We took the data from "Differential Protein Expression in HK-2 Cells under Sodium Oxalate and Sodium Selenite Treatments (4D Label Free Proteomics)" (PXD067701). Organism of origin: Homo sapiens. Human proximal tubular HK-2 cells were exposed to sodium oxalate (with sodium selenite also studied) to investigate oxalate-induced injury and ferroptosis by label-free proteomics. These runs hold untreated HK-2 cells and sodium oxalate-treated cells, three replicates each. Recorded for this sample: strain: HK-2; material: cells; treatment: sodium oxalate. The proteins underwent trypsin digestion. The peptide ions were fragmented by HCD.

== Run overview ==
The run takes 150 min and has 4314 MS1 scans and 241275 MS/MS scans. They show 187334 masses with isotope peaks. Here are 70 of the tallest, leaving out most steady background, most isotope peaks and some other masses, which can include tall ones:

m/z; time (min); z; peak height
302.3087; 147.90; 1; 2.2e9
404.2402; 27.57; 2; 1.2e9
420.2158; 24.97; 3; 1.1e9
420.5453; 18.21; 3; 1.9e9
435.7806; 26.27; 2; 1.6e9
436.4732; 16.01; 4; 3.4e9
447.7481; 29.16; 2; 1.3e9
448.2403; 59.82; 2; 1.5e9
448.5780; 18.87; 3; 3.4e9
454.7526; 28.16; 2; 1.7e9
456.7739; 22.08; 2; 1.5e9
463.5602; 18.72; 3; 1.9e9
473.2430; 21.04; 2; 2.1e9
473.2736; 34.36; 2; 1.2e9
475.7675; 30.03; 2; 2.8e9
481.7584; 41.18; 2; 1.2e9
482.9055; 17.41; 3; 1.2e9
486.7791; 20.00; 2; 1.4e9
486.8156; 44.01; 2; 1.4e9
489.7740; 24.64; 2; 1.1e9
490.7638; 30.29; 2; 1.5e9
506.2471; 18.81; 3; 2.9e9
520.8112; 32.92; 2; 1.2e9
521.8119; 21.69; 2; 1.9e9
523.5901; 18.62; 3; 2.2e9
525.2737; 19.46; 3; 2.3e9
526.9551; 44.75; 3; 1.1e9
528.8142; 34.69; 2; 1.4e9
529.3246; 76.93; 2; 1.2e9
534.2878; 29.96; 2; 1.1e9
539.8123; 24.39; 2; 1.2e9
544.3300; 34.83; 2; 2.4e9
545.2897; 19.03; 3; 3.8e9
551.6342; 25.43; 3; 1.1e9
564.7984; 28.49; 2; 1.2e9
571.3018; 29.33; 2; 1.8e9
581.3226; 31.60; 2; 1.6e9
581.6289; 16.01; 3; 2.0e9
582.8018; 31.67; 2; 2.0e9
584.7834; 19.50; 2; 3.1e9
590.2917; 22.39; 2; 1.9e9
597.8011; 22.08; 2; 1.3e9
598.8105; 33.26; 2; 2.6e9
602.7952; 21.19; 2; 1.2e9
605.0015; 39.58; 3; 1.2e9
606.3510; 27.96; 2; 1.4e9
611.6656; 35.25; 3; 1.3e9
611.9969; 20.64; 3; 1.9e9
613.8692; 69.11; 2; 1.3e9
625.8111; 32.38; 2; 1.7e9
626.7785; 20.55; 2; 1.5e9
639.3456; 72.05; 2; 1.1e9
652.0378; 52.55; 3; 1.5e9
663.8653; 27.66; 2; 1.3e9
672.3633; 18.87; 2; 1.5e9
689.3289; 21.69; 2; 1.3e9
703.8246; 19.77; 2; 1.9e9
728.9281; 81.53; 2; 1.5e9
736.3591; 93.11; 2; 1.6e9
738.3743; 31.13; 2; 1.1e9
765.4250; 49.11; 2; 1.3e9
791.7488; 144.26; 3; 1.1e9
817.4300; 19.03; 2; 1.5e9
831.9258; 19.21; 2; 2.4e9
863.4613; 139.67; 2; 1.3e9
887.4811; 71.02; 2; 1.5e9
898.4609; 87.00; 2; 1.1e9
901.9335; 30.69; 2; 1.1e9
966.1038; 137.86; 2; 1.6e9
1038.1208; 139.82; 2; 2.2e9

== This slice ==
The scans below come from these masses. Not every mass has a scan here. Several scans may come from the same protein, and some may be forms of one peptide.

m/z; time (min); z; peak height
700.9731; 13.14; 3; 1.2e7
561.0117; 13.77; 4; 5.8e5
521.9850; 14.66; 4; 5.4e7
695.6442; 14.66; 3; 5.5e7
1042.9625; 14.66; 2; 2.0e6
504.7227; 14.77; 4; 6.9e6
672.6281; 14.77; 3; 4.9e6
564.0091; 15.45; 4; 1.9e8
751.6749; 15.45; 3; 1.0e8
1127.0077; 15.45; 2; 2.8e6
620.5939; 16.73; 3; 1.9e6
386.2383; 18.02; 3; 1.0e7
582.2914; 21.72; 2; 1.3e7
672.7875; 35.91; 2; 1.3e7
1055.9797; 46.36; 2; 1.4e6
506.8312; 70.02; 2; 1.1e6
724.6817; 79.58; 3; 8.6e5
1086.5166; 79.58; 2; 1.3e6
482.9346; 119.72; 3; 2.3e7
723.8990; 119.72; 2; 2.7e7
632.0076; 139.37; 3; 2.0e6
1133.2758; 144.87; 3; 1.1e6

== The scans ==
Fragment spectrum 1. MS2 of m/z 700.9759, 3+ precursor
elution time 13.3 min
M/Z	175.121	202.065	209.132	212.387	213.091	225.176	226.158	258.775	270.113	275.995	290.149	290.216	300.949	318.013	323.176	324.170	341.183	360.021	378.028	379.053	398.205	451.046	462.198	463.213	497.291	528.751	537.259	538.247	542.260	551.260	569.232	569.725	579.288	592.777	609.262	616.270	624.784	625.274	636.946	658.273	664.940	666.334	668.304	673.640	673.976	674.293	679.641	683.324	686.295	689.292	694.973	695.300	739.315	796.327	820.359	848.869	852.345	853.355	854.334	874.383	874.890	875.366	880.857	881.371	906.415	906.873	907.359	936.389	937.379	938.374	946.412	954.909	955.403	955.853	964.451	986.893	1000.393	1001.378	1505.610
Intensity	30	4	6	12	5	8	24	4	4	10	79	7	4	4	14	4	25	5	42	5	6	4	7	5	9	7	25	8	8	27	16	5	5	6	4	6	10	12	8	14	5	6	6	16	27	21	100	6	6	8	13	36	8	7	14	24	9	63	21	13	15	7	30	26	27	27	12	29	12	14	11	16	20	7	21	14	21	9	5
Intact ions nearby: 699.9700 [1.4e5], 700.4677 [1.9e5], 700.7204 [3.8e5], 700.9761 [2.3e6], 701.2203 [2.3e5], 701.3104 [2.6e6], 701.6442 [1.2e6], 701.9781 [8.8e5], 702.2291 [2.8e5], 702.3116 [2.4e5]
Candidate peptides:
- KPDGPGGGPGGSHM(ox)GGNYGDDR | 0.99
Assigned peaks:
679.641 precursor-CH4SO+++
290.149 y2
853.355 y8
695.300 precursor-NH3+++
880.857 y19++
175.121 y1
936.389 y9-CH4SO
551.260 b13++
341.183 b3
226.158 b2
848.869 b19++
1000.393 y9
964.451 b12
955.403 b21-H2O++ isotope
569.232 y10++
954.909 b21-H2O++
938.374 y20++
323.176 b3-H2O
820.359 b18++
986.893 y21++
658.273 y21+++
694.973 precursor-H2O+++
625.274 y5
624.784 b14++
852.345 y18++
542.260 b13-H2O++
739.315 y6
796.327 y7
462.198 y4
398.205 b4
666.334 b8
616.270 b14-NH3++
209.132 b2-NH3
213.091 int(PD)
270.113 int(PDG)

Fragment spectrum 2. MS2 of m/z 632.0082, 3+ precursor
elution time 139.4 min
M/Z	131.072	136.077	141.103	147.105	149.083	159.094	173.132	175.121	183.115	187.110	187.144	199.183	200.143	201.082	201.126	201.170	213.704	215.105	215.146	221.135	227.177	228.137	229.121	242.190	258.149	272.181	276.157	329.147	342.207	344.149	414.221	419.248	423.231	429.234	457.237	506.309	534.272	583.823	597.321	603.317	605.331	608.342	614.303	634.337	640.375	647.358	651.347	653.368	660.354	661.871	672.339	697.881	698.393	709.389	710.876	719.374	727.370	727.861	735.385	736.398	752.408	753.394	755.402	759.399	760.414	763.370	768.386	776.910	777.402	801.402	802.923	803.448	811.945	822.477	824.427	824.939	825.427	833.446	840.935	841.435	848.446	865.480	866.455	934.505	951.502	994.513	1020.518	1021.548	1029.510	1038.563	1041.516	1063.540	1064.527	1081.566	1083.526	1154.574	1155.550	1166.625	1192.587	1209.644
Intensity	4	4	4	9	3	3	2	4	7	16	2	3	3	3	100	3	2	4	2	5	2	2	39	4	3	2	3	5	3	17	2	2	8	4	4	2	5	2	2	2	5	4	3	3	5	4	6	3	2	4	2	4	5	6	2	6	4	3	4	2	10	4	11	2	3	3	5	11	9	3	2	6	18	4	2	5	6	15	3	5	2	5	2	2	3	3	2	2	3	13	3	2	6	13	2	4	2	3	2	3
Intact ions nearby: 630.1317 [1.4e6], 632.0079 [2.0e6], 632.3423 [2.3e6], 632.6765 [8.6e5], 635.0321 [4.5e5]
Candidate peptides:
- DLLDDLKSELTGK(carb)FEK | 0.75
- DLLDDLK(carb)SELTGKFEK | 0.05
Same sequence; the site is what is uncertain.
Assigned peaks, assuming the first:
201.126 a2
229.121 b2
344.149 int(LDD)
833.446 y14++
1081.566 y9
776.910 y13++
752.408 y6
423.231 y3
719.374 y12++
651.347 y5
1064.527 y9-NH3
824.939 y14-NH3++
605.331 y10++
768.386 y13-NH3++
865.480 y7
735.385 y6-NH3
661.871 y11++
242.190 int(LK)
457.237 b4
727.370 b13-H2O++
801.402 b14-NH3++
1209.644 y10
634.337 y5-NH3
199.183 int(LL-CO)
276.157 y2
653.368 y11-NH3++
342.207 b3
994.513 y8
258.149 y2-H2O
1029.510 b9
727.861 b13-NH3++
710.876 y12-NH3++
824.427 y14-H2O++
848.446 y7-NH3
1063.540 y9-H2O
736.398 b13++
227.177 int(LL)

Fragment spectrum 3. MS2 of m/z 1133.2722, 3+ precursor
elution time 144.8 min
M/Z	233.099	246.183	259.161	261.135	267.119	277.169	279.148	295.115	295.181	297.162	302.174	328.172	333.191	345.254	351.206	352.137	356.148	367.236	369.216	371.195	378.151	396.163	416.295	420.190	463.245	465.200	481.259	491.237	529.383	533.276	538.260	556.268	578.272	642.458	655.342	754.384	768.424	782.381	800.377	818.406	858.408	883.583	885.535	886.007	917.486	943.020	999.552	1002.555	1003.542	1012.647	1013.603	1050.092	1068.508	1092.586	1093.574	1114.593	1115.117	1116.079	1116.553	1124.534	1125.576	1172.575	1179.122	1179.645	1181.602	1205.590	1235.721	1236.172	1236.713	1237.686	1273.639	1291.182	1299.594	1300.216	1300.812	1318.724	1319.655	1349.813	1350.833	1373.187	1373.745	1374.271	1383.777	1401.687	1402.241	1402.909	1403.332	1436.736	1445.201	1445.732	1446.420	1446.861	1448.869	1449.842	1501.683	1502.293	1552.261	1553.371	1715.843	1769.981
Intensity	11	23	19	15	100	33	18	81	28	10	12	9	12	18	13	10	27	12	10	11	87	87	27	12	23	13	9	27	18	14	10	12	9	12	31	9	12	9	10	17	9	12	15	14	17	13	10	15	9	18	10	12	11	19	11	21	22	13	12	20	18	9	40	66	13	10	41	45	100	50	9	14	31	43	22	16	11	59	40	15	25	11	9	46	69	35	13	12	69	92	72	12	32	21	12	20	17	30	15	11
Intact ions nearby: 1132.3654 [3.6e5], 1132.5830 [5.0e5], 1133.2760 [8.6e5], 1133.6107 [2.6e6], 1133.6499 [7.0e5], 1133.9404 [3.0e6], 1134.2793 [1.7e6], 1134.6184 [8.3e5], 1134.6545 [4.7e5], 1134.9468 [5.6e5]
Candidate peptides:
- YMTISGFQIEETIDRETSGNLEQLLLAVVK | 0.99
Assigned peaks:
267.119 a2
378.151 b3-H2O
396.163 b3
295.115 b2
1179.122 y21++
1299.594 b11
491.237 b4-H2O
416.295 y4
246.183 y2
1114.593 y20++
1012.647 y9
345.254 y3
1291.182 y23-NH3++
943.020 y17++
1050.092 y19++
642.458 y6
302.174 int(TIS)
883.583 y8
1436.736 y26-NH3++
420.190 int(SGFQ)
1769.981 y16
371.195 int(QIE)
800.377 b7
999.552 y18++
578.272 b5-H2O

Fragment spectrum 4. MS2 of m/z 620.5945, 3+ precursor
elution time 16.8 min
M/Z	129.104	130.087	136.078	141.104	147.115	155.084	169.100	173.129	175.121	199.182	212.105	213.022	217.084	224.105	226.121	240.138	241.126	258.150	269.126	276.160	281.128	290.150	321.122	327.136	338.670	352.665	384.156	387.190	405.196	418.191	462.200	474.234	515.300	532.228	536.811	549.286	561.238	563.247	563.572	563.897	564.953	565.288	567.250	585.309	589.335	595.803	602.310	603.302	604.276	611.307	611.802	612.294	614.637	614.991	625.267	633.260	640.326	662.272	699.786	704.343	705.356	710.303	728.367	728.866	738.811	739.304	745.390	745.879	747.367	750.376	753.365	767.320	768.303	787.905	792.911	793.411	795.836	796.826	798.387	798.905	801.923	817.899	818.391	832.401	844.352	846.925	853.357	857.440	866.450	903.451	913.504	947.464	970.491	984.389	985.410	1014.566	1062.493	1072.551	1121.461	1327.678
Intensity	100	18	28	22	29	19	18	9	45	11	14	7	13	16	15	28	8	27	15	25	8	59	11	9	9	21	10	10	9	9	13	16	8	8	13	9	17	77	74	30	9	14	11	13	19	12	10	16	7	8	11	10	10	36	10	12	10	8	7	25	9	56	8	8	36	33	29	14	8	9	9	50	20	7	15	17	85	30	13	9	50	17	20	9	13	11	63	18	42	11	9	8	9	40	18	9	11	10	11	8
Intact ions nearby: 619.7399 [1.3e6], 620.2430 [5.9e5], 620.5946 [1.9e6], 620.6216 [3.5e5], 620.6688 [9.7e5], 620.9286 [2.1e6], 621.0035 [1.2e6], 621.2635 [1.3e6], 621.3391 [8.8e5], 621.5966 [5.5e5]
Against scan 1, the neutral mass is about 241.14 Da lighter. Recurring here: that scan's y1, y2, y4, y5 and y8. Moved by the same mass, divided by the ion's charge: scan 1's b18++ to 699.786 (b16++ here).
Candidate peptides:
- DGPGGGPGGSHMGGNYGDDR | 0.99
Assigned peaks:
795.836 y17++
853.357 y8
290.150 y2
710.303 y14++
767.320 y16++
175.121 y1
984.389 y9
738.811 y15++
739.304 b10
136.078 Imm-Y
561.238 b14++
269.126 int(GPGG)
212.105 int(GPG)
462.200 y4
844.352 y18++
633.260 y12++
1121.461 b14
384.156 b5
625.267 y5
327.136 b4
699.786 b16++

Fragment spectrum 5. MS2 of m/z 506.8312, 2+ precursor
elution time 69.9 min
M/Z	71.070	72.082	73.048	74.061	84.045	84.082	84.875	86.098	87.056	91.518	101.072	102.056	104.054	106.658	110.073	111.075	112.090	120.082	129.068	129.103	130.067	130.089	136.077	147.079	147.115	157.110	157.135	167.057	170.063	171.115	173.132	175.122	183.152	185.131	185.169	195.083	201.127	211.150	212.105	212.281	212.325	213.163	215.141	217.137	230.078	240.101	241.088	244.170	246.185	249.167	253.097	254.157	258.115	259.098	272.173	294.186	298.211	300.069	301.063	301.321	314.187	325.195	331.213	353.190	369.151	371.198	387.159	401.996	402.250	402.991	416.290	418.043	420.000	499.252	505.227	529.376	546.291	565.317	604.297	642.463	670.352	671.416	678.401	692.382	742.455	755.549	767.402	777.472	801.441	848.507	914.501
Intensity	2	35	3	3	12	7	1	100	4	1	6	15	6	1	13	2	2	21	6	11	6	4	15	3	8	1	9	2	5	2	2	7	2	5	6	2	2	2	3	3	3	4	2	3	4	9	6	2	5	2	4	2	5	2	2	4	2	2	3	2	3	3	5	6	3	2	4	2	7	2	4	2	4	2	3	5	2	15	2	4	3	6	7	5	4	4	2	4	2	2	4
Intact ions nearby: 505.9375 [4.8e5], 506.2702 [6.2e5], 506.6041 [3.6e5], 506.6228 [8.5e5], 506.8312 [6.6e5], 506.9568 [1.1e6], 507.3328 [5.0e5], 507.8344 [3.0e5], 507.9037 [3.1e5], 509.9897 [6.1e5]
Relative to scan 3, this peptide measures about 2385.15 Da lighter. The peaks in common include scan 3's y2, y4 and y6.
Candidate peptides:
- EQLLLAVVK | 0.90
Assigned peaks:
86.098 Imm-L/I
72.082 Imm-V
102.056 a1
84.045 Imm-E-H2O
129.103 y1-H2O
240.101 b2-H2O
147.115 y1
84.082 Imm-K-NH3
101.072 Imm-Q
241.088 b2-NH3
353.190 b3-H2O
529.376 y5
258.115 b2
246.185 y2
755.549 y7
416.290 y4
642.463 y6
130.089 y1-NH3
371.198 b3

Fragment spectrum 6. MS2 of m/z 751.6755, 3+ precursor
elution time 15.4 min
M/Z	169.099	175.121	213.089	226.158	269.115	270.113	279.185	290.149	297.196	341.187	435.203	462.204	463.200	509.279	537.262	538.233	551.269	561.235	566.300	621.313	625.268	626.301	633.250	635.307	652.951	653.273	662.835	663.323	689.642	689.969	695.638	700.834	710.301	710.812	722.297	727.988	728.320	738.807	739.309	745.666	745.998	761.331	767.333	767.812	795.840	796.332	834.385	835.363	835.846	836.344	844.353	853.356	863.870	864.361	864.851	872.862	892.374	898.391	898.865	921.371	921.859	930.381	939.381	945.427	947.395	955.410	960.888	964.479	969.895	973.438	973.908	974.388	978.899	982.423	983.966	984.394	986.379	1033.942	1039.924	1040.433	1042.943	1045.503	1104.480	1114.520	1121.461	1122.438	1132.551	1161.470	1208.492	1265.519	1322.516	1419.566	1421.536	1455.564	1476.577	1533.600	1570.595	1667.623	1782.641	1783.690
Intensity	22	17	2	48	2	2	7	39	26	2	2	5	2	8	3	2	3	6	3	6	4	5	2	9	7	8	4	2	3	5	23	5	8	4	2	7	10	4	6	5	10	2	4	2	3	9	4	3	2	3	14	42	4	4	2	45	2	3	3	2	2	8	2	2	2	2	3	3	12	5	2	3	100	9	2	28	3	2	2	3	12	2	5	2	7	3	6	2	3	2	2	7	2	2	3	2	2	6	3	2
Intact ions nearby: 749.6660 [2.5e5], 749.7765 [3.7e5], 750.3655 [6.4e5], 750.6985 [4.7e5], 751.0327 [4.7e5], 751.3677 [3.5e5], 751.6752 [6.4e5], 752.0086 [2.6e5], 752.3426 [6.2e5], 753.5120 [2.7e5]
Relative to scan 4, the neutral mass is about 393.24 Da heavier. Shared peaks include that scan's y8, y9, y12++, y14++, y15++, y16++, y17++ and y18++. Shifted by that mass: scan 4's b10 to 1132.551 (b14 here).
Candidate peptides:
- APKPDGPGGGPGGSHMGGNYGDDR | 0.99
Assigned peaks:
978.899 y21++
226.158 int(PK)
872.862 y19++
853.356 y8
290.149 y2
984.394 y9
297.196 b3
695.638 y22+++
169.099 b2
175.121 y1
844.353 y18++
969.895 y21-H2O++
1042.943 y22++
728.320 y23+++ isotope
745.998 precursor-NH3+++
635.307 b15++
982.423 b22++
796.332 y7
930.381 y20++
509.279 b5
710.301 y14++
279.185 b3-H2O
727.988 y23+++
1121.461 y10
1419.566 y14
561.235 y10++
1132.551 b14
739.309 y6
745.666 precursor-H2O+++
700.834 b16++
973.438 b22-H2O++
626.301 b15-H2O++
462.204 y4
738.807 y15++
625.268 y5
864.361 y19-NH3++
767.333 y16++
863.870 y19-H2O++
566.300 b6
1208.492 y11
1040.433 b23++ isotope
1476.577 y15
835.363 y18-H2O++
795.840 y17++
836.344 y18-NH3++ isotope
341.187 int(KPD)
1265.519 y12
921.859 y20-NH3++
270.113 int(PDG)
1322.516 y13
1533.600 y16
213.089 int(PD)
973.908 b22-NH3++
921.371 y20-H2O++
633.250 y12++
1039.924 b23++
1033.942 y22-H2O++
1045.503 b13
1114.520 b14-H2O
835.846 y18-NH3++

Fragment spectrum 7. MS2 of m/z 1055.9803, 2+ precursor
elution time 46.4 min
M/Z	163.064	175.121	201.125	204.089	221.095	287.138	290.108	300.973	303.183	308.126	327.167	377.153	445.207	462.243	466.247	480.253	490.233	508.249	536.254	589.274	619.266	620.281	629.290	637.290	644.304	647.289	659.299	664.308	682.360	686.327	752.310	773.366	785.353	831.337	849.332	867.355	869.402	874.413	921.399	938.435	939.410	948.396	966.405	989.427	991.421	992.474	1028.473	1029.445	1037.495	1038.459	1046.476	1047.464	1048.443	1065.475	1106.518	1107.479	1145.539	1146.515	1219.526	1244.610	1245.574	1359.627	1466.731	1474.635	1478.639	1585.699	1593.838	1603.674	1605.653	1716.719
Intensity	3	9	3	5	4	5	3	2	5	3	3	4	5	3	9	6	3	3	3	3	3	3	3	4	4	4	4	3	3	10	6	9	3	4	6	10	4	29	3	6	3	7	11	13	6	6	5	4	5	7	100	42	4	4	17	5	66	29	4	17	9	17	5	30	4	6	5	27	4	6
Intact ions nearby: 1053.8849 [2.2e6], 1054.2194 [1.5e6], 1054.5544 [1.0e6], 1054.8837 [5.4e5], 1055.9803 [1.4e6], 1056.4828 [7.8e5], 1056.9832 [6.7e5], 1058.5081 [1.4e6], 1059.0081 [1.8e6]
Candidate peptides:
- YGSSLEDDVVGDTSGYYQR | 0.99
Assigned peaks:
1046.476 y9
1145.539 y10
1047.464 precursor-NH3++
1474.635 y13
874.413 y7
1603.674 y14
1244.610 y11
1359.627 y12
989.427 y8
966.405 b9
686.327 y5
867.355 b8
773.366 y6
175.121 y1
466.247 y3
948.396 b9-H2O
480.253 a5
1585.699 y14-H2O
752.310 b7
849.332 b8-H2O
303.183 y2
377.153 b4-H2O
1065.475 b10
637.290 b6
1029.445 y9-NH3
1219.526 b12-H2O
221.095 b2
490.233 b5-H2O
619.266 b6-H2O
508.249 b5
308.126 b3
201.125 int(SL)
290.108 b3-H2O

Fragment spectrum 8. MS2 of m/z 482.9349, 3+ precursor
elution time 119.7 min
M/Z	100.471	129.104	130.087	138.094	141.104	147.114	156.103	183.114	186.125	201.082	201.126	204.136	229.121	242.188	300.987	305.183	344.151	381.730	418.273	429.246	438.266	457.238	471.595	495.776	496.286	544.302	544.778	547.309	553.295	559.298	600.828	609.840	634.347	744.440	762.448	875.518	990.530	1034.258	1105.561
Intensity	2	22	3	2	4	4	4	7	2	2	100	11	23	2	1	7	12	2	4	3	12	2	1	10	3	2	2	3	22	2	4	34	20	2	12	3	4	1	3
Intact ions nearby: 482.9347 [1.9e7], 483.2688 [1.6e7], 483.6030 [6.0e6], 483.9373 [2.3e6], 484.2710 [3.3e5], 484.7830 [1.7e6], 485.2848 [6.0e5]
Candidate peptides:
- DLLDDLKSELTGK | 0.99
Assigned peaks:
201.126 a2
609.840 y11++
229.121 b2
129.104 y1-H2O
553.295 y10++
634.347 y6
762.448 y7
344.151 int(LDD)
438.266 y8++
204.136 y2
495.776 y9++
305.183 y3
147.114 y1
418.273 y4
600.828 y11-H2O++
990.530 y9
875.518 y8
1105.561 y10
130.087 y1-NH3
547.309 y5
242.188 int(LK)
186.125 y2-H2O
544.778 y10-NH3++
457.238 b4
381.730 y7++
744.440 y7-H2O

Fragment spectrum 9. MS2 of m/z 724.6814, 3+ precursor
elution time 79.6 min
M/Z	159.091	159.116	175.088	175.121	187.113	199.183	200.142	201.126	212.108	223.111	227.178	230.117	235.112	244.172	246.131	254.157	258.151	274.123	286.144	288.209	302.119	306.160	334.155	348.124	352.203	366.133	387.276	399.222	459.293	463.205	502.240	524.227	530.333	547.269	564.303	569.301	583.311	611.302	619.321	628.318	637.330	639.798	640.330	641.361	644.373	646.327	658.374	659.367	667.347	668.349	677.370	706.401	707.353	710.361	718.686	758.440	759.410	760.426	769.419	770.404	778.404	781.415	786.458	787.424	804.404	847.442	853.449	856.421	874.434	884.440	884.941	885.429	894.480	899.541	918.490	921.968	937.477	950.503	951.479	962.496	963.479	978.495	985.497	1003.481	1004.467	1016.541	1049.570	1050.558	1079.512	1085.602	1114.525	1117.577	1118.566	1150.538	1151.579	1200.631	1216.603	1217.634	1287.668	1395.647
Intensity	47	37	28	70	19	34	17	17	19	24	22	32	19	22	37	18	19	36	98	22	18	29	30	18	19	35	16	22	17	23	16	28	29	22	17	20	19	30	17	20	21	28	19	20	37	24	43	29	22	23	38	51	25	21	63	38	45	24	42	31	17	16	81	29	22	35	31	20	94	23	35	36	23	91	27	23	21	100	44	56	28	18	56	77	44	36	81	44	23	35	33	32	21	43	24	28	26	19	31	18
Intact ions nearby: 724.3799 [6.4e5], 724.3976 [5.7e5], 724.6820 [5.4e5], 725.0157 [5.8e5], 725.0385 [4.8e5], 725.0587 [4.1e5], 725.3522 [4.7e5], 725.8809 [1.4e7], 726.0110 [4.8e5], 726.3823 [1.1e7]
Candidate peptides:
- SVTQMVMGSTFEDDQEVIR | 0.99
Assigned peaks:
874.434 y7
1003.481 y8
175.121 y1
718.686 precursor-H2O+++
759.410 y6
1004.467 b10-H2O
1150.538 y9
159.116 a2
644.373 y5
646.327 b6
288.209 y2
547.269 b5
628.318 b6-H2O
856.421 y7-H2O
1395.647 y12
387.276 y3
502.240 y8++

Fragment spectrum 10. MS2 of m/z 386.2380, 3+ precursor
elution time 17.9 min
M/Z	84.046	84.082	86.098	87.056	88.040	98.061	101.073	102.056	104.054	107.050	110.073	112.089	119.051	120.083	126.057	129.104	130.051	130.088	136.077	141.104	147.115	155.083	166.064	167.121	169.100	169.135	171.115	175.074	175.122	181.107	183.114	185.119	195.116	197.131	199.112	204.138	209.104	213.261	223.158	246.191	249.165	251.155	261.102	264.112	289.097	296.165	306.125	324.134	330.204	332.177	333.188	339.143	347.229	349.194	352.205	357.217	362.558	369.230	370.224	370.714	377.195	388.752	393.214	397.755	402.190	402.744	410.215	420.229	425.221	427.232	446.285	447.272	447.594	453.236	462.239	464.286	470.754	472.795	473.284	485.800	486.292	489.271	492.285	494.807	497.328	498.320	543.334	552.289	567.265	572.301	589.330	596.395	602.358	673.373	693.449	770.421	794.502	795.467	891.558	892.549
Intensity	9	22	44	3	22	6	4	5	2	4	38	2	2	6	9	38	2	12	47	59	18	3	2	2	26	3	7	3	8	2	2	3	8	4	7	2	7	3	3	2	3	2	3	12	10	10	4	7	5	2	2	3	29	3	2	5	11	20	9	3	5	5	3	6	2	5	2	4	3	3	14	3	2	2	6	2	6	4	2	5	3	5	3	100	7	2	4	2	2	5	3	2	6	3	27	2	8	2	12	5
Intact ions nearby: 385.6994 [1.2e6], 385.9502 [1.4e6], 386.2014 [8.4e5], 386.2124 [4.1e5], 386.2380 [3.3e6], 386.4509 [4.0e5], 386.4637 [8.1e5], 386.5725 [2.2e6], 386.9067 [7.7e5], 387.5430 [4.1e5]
Candidate peptides:
- APPPTPVKPPR | 0.99
Assigned peaks:
494.807 y9++
141.104 a2
347.229 y6++
693.449 y6
169.100 b2
84.082 Imm-K-NH3
369.230 y3
446.285 y8++
891.558 y8
362.558 y10+++
296.165 int(PPT)
794.502 y7
175.122 y1
497.328 y4
397.755 y7++
388.752 y7-H2O++
485.800 y9-H2O++
543.334 y10++
185.119 y3++
486.292 y9-NH3++
249.165 y4++
492.285 int(PPTPV)
596.395 y5
112.089 Imm-R-NH3
352.205 y3-NH3

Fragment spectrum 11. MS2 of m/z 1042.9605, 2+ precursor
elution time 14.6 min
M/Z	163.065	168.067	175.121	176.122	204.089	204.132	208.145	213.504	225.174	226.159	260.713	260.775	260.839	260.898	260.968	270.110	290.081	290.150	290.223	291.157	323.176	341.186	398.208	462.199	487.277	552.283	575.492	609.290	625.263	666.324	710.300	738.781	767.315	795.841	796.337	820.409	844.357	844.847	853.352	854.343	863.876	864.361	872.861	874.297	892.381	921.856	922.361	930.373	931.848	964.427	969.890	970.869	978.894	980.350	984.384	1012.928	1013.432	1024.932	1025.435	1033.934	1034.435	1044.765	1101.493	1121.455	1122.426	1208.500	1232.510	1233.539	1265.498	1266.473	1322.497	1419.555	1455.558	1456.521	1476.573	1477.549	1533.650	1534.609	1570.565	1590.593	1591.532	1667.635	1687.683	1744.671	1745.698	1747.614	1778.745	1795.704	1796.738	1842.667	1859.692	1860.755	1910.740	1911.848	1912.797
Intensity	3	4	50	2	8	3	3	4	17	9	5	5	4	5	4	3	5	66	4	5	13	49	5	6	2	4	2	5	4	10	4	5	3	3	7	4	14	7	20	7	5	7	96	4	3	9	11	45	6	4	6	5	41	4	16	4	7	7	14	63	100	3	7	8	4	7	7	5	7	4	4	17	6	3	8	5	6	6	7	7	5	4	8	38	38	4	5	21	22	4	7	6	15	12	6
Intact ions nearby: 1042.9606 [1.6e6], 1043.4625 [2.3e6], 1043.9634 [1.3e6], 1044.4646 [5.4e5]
Against scan 1, this peptide measures about 16.00 Da lighter. Recurring here: that scan's b4, b8, y1, y2, y4, y5, y7 and y8. Shifted by that mass, divided by the ion's charge: that scan's y9 to 984.384, y18++ to 844.357, y19++ to 872.861, y20++ to 930.373, y21++ to 978.894.
Candidate peptides:
- KPDGPGGGPGGSHMGGNYGDDR | 0.99
Assigned peaks:
1034.435 precursor-NH3++
872.861 y19++
290.150 y2
1033.934 precursor-H2O++
175.121 y1
341.186 b3
930.373 y20++
978.894 y21++
853.352 y8
1419.555 y14
984.384 y9
1910.740 b21
844.357 y18++
323.176 b3-H2O
922.361 y20-NH3++ isotope
666.324 b8
226.159 b2
921.856 y20-NH3++
1687.683 y18
1121.455 y10
1476.573 y15
864.361 y19-NH3++
1101.493 b13
1265.498 y12
796.337 y7
1208.500 y11
969.890 y21-H2O++
462.199 y4
1533.650 y16
1778.745 b20-NH3
398.208 b4
609.290 b7
820.409 b10
552.283 b6
710.300 y14++
625.263 y5
1322.497 y13
208.145 b2-H2O
270.110 int(PDG)
767.315 y16++
795.841 y17++
176.122 y1 isotope

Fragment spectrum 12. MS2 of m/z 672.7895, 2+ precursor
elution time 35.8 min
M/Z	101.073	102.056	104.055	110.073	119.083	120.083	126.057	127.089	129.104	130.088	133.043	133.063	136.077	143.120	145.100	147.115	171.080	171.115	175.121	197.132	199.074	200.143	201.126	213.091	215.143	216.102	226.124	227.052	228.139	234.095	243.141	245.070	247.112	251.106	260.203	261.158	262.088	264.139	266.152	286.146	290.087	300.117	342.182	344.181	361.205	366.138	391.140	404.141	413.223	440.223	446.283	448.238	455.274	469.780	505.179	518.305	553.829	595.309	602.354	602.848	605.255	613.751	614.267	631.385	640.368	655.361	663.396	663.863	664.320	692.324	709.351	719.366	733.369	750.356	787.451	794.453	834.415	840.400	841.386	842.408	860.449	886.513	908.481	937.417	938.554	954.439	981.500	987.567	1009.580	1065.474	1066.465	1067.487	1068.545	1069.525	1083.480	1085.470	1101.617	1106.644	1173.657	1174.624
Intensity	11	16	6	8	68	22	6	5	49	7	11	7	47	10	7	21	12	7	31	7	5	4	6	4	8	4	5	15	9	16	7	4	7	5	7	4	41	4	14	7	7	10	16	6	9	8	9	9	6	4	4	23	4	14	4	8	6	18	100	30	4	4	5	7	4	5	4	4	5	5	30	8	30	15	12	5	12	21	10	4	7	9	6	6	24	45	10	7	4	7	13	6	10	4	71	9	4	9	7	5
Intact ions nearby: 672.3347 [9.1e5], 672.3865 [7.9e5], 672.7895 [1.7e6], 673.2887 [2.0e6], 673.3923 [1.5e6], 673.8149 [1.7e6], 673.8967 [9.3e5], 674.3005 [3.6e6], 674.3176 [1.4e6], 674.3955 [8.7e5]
Candidate peptides:
- TC(cam)ENMNFSWR | 0.99
Assigned peaks:
1083.480 y8
954.439 y7
262.088 b2
175.121 y1
709.351 y5
448.238 y3
120.083 Imm-F
840.400 y6
595.309 y4
102.056 Imm-E
234.095 a2
1066.465 y8-NH3
133.043 Imm-C(cam)
361.205 y2
391.140 b3
1065.474 y8-H2O
344.181 y2-NH3
937.417 y7-NH3
104.055 Imm-M
692.324 y5-NH3
613.751 y9-NH3++
505.179 b4

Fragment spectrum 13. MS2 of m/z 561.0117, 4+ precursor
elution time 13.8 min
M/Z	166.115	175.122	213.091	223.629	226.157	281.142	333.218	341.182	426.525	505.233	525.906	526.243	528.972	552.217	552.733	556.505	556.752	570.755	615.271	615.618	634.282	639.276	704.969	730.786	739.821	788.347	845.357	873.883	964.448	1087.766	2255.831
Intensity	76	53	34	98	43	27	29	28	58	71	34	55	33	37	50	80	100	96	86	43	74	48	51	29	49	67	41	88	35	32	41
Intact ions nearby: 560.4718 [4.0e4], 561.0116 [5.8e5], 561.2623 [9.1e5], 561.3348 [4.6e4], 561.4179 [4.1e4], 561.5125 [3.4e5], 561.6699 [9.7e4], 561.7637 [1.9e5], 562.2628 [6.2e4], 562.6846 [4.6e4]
Compared with scan 11, this peptide measures about 156.11 Da heavier. The peaks in common include that scan's b2, b3 and y1. Shifted by that mass, divided by the ion's charge: that scan's y14++ to 788.347 (y15++ here), y16++ to 845.357 (y17++ here), y17++ to 873.883 (y18++ here).
Candidate peptides:
- KPDGPGGGPGGSHMGGNYGDDRR | 0.99
Assigned peaks:
556.752 precursor-NH3++++
223.629 y3++
570.755 y10++
873.883 y18++
615.271 y19+++
556.505 precursor-H2O++++
166.115 y2++
634.282 y20+++
505.233 y9++
788.347 y15++
426.525 y11+++
526.243 y15+++ isotope
175.122 y1
704.969 y22+++
739.821 y14++
639.276 y11++
226.157 b2
845.357 y17++
964.448 b12
525.906 y15+++
341.182 b3
281.142 y4++

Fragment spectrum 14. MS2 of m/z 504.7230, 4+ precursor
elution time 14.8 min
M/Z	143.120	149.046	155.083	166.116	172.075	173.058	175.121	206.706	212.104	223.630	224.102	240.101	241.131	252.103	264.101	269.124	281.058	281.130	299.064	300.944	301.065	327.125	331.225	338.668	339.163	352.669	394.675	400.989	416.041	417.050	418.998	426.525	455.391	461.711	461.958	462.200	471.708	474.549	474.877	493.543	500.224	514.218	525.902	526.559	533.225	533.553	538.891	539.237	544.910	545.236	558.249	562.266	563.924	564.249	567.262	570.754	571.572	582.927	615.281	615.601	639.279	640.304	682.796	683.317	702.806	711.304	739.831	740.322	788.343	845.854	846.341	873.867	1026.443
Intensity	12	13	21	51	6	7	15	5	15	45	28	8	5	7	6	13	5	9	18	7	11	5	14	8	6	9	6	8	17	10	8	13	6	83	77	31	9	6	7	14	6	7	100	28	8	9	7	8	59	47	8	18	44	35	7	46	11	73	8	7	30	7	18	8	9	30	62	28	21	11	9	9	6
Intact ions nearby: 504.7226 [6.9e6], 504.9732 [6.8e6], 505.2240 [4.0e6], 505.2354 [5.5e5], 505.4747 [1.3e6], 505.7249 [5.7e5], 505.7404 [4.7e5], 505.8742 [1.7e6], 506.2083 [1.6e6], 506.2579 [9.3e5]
Relative to scan 4, this peptide measures about 156.10 Da heavier. The peaks in common include scan 4's y1. Moved by the same mass, divided by the ion's charge: scan 4's y12++ to 711.304 (y13++ here), y14++ to 788.343 (y15++ here).
Candidate peptides:
- DGPGGGPGGSHMGGNYGDDRR | 0.99
Assigned peaks:
525.902 y15+++
461.711 y19++++
461.958 y19++++ isotope
582.927 y18+++
739.831 y14++
544.910 y16+++
166.116 y2++
570.754 y10++
223.630 y3++
563.924 y17+++
639.279 y11++
711.304 y13++
788.343 y15++
682.796 y12++
212.104 int(GPG)
175.121 y1
493.543 y14+++
331.225 y2
426.525 y11+++
702.806 y13-NH3++
615.281 y19+++
173.058 b2
252.103 b3-H2O
474.549 y13+++
500.224 precursor-H2O++++
172.075 int(GGG)

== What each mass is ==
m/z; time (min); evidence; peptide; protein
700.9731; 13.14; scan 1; KPDGPGGGPGGSHM(ox)GGNYGDDR; FUS
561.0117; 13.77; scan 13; KPDGPGGGPGGSHMGGNYGDDRR; FUS
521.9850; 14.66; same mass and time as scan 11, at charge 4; KPDGPGGGPGGSHMGGNYGDDR; FUS
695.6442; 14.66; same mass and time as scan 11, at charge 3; KPDGPGGGPGGSHMGGNYGDDR; FUS
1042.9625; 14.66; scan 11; KPDGPGGGPGGSHMGGNYGDDR; FUS
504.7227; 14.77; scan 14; DGPGGGPGGSHMGGNYGDDRR; FUS
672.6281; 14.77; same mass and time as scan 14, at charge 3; DGPGGGPGGSHMGGNYGDDRR; FUS
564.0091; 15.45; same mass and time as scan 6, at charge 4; APKPDGPGGGPGGSHMGGNYGDDR; FUS
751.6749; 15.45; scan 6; APKPDGPGGGPGGSHMGGNYGDDR; FUS
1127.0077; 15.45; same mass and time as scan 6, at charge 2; APKPDGPGGGPGGSHMGGNYGDDR; FUS
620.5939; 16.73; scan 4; DGPGGGPGGSHMGGNYGDDR; FUS
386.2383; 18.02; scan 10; APPPTPVKPPR; CAVIN3
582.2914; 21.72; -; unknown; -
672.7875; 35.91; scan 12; TC(cam)ENMNFSWR; FUS
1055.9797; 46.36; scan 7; YGSSLEDDVVGDTSGYYQR; ANXA5
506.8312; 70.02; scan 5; EQLLLAVVK; ANXA5
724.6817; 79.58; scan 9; SVTQMVMGSTFEDDQEVIR; CYP20A1
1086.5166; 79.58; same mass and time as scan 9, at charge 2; SVTQMVMGSTFEDDQEVIR; CYP20A1
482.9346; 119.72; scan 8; DLLDDLKSELTGK; ANXA5
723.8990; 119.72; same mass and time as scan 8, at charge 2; DLLDDLKSELTGK; ANXA5
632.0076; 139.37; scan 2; DLLDDLKSELTGK(carb)FEK (uncertain); ANXA5, if the peptide is right
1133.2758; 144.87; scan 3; YMTISGFQIEETIDRETSGNLEQLLLAVVK; ANXA5

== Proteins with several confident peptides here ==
- Scans 1, 4, 6, 11, 12, 13 and 14: 6 peptides of RNA-binding protein FUS (FUS, P35637). These scans cover residues 432-441 and 449-473 of its 526 residues.
- Scans 3, 5, 7 and 8: 4 peptides of Annexin A5 (ANXA5, P08758). These scans cover residues 64-76, 133-151 and 213-242 of its 320 residues. Scan 2 may belong here too.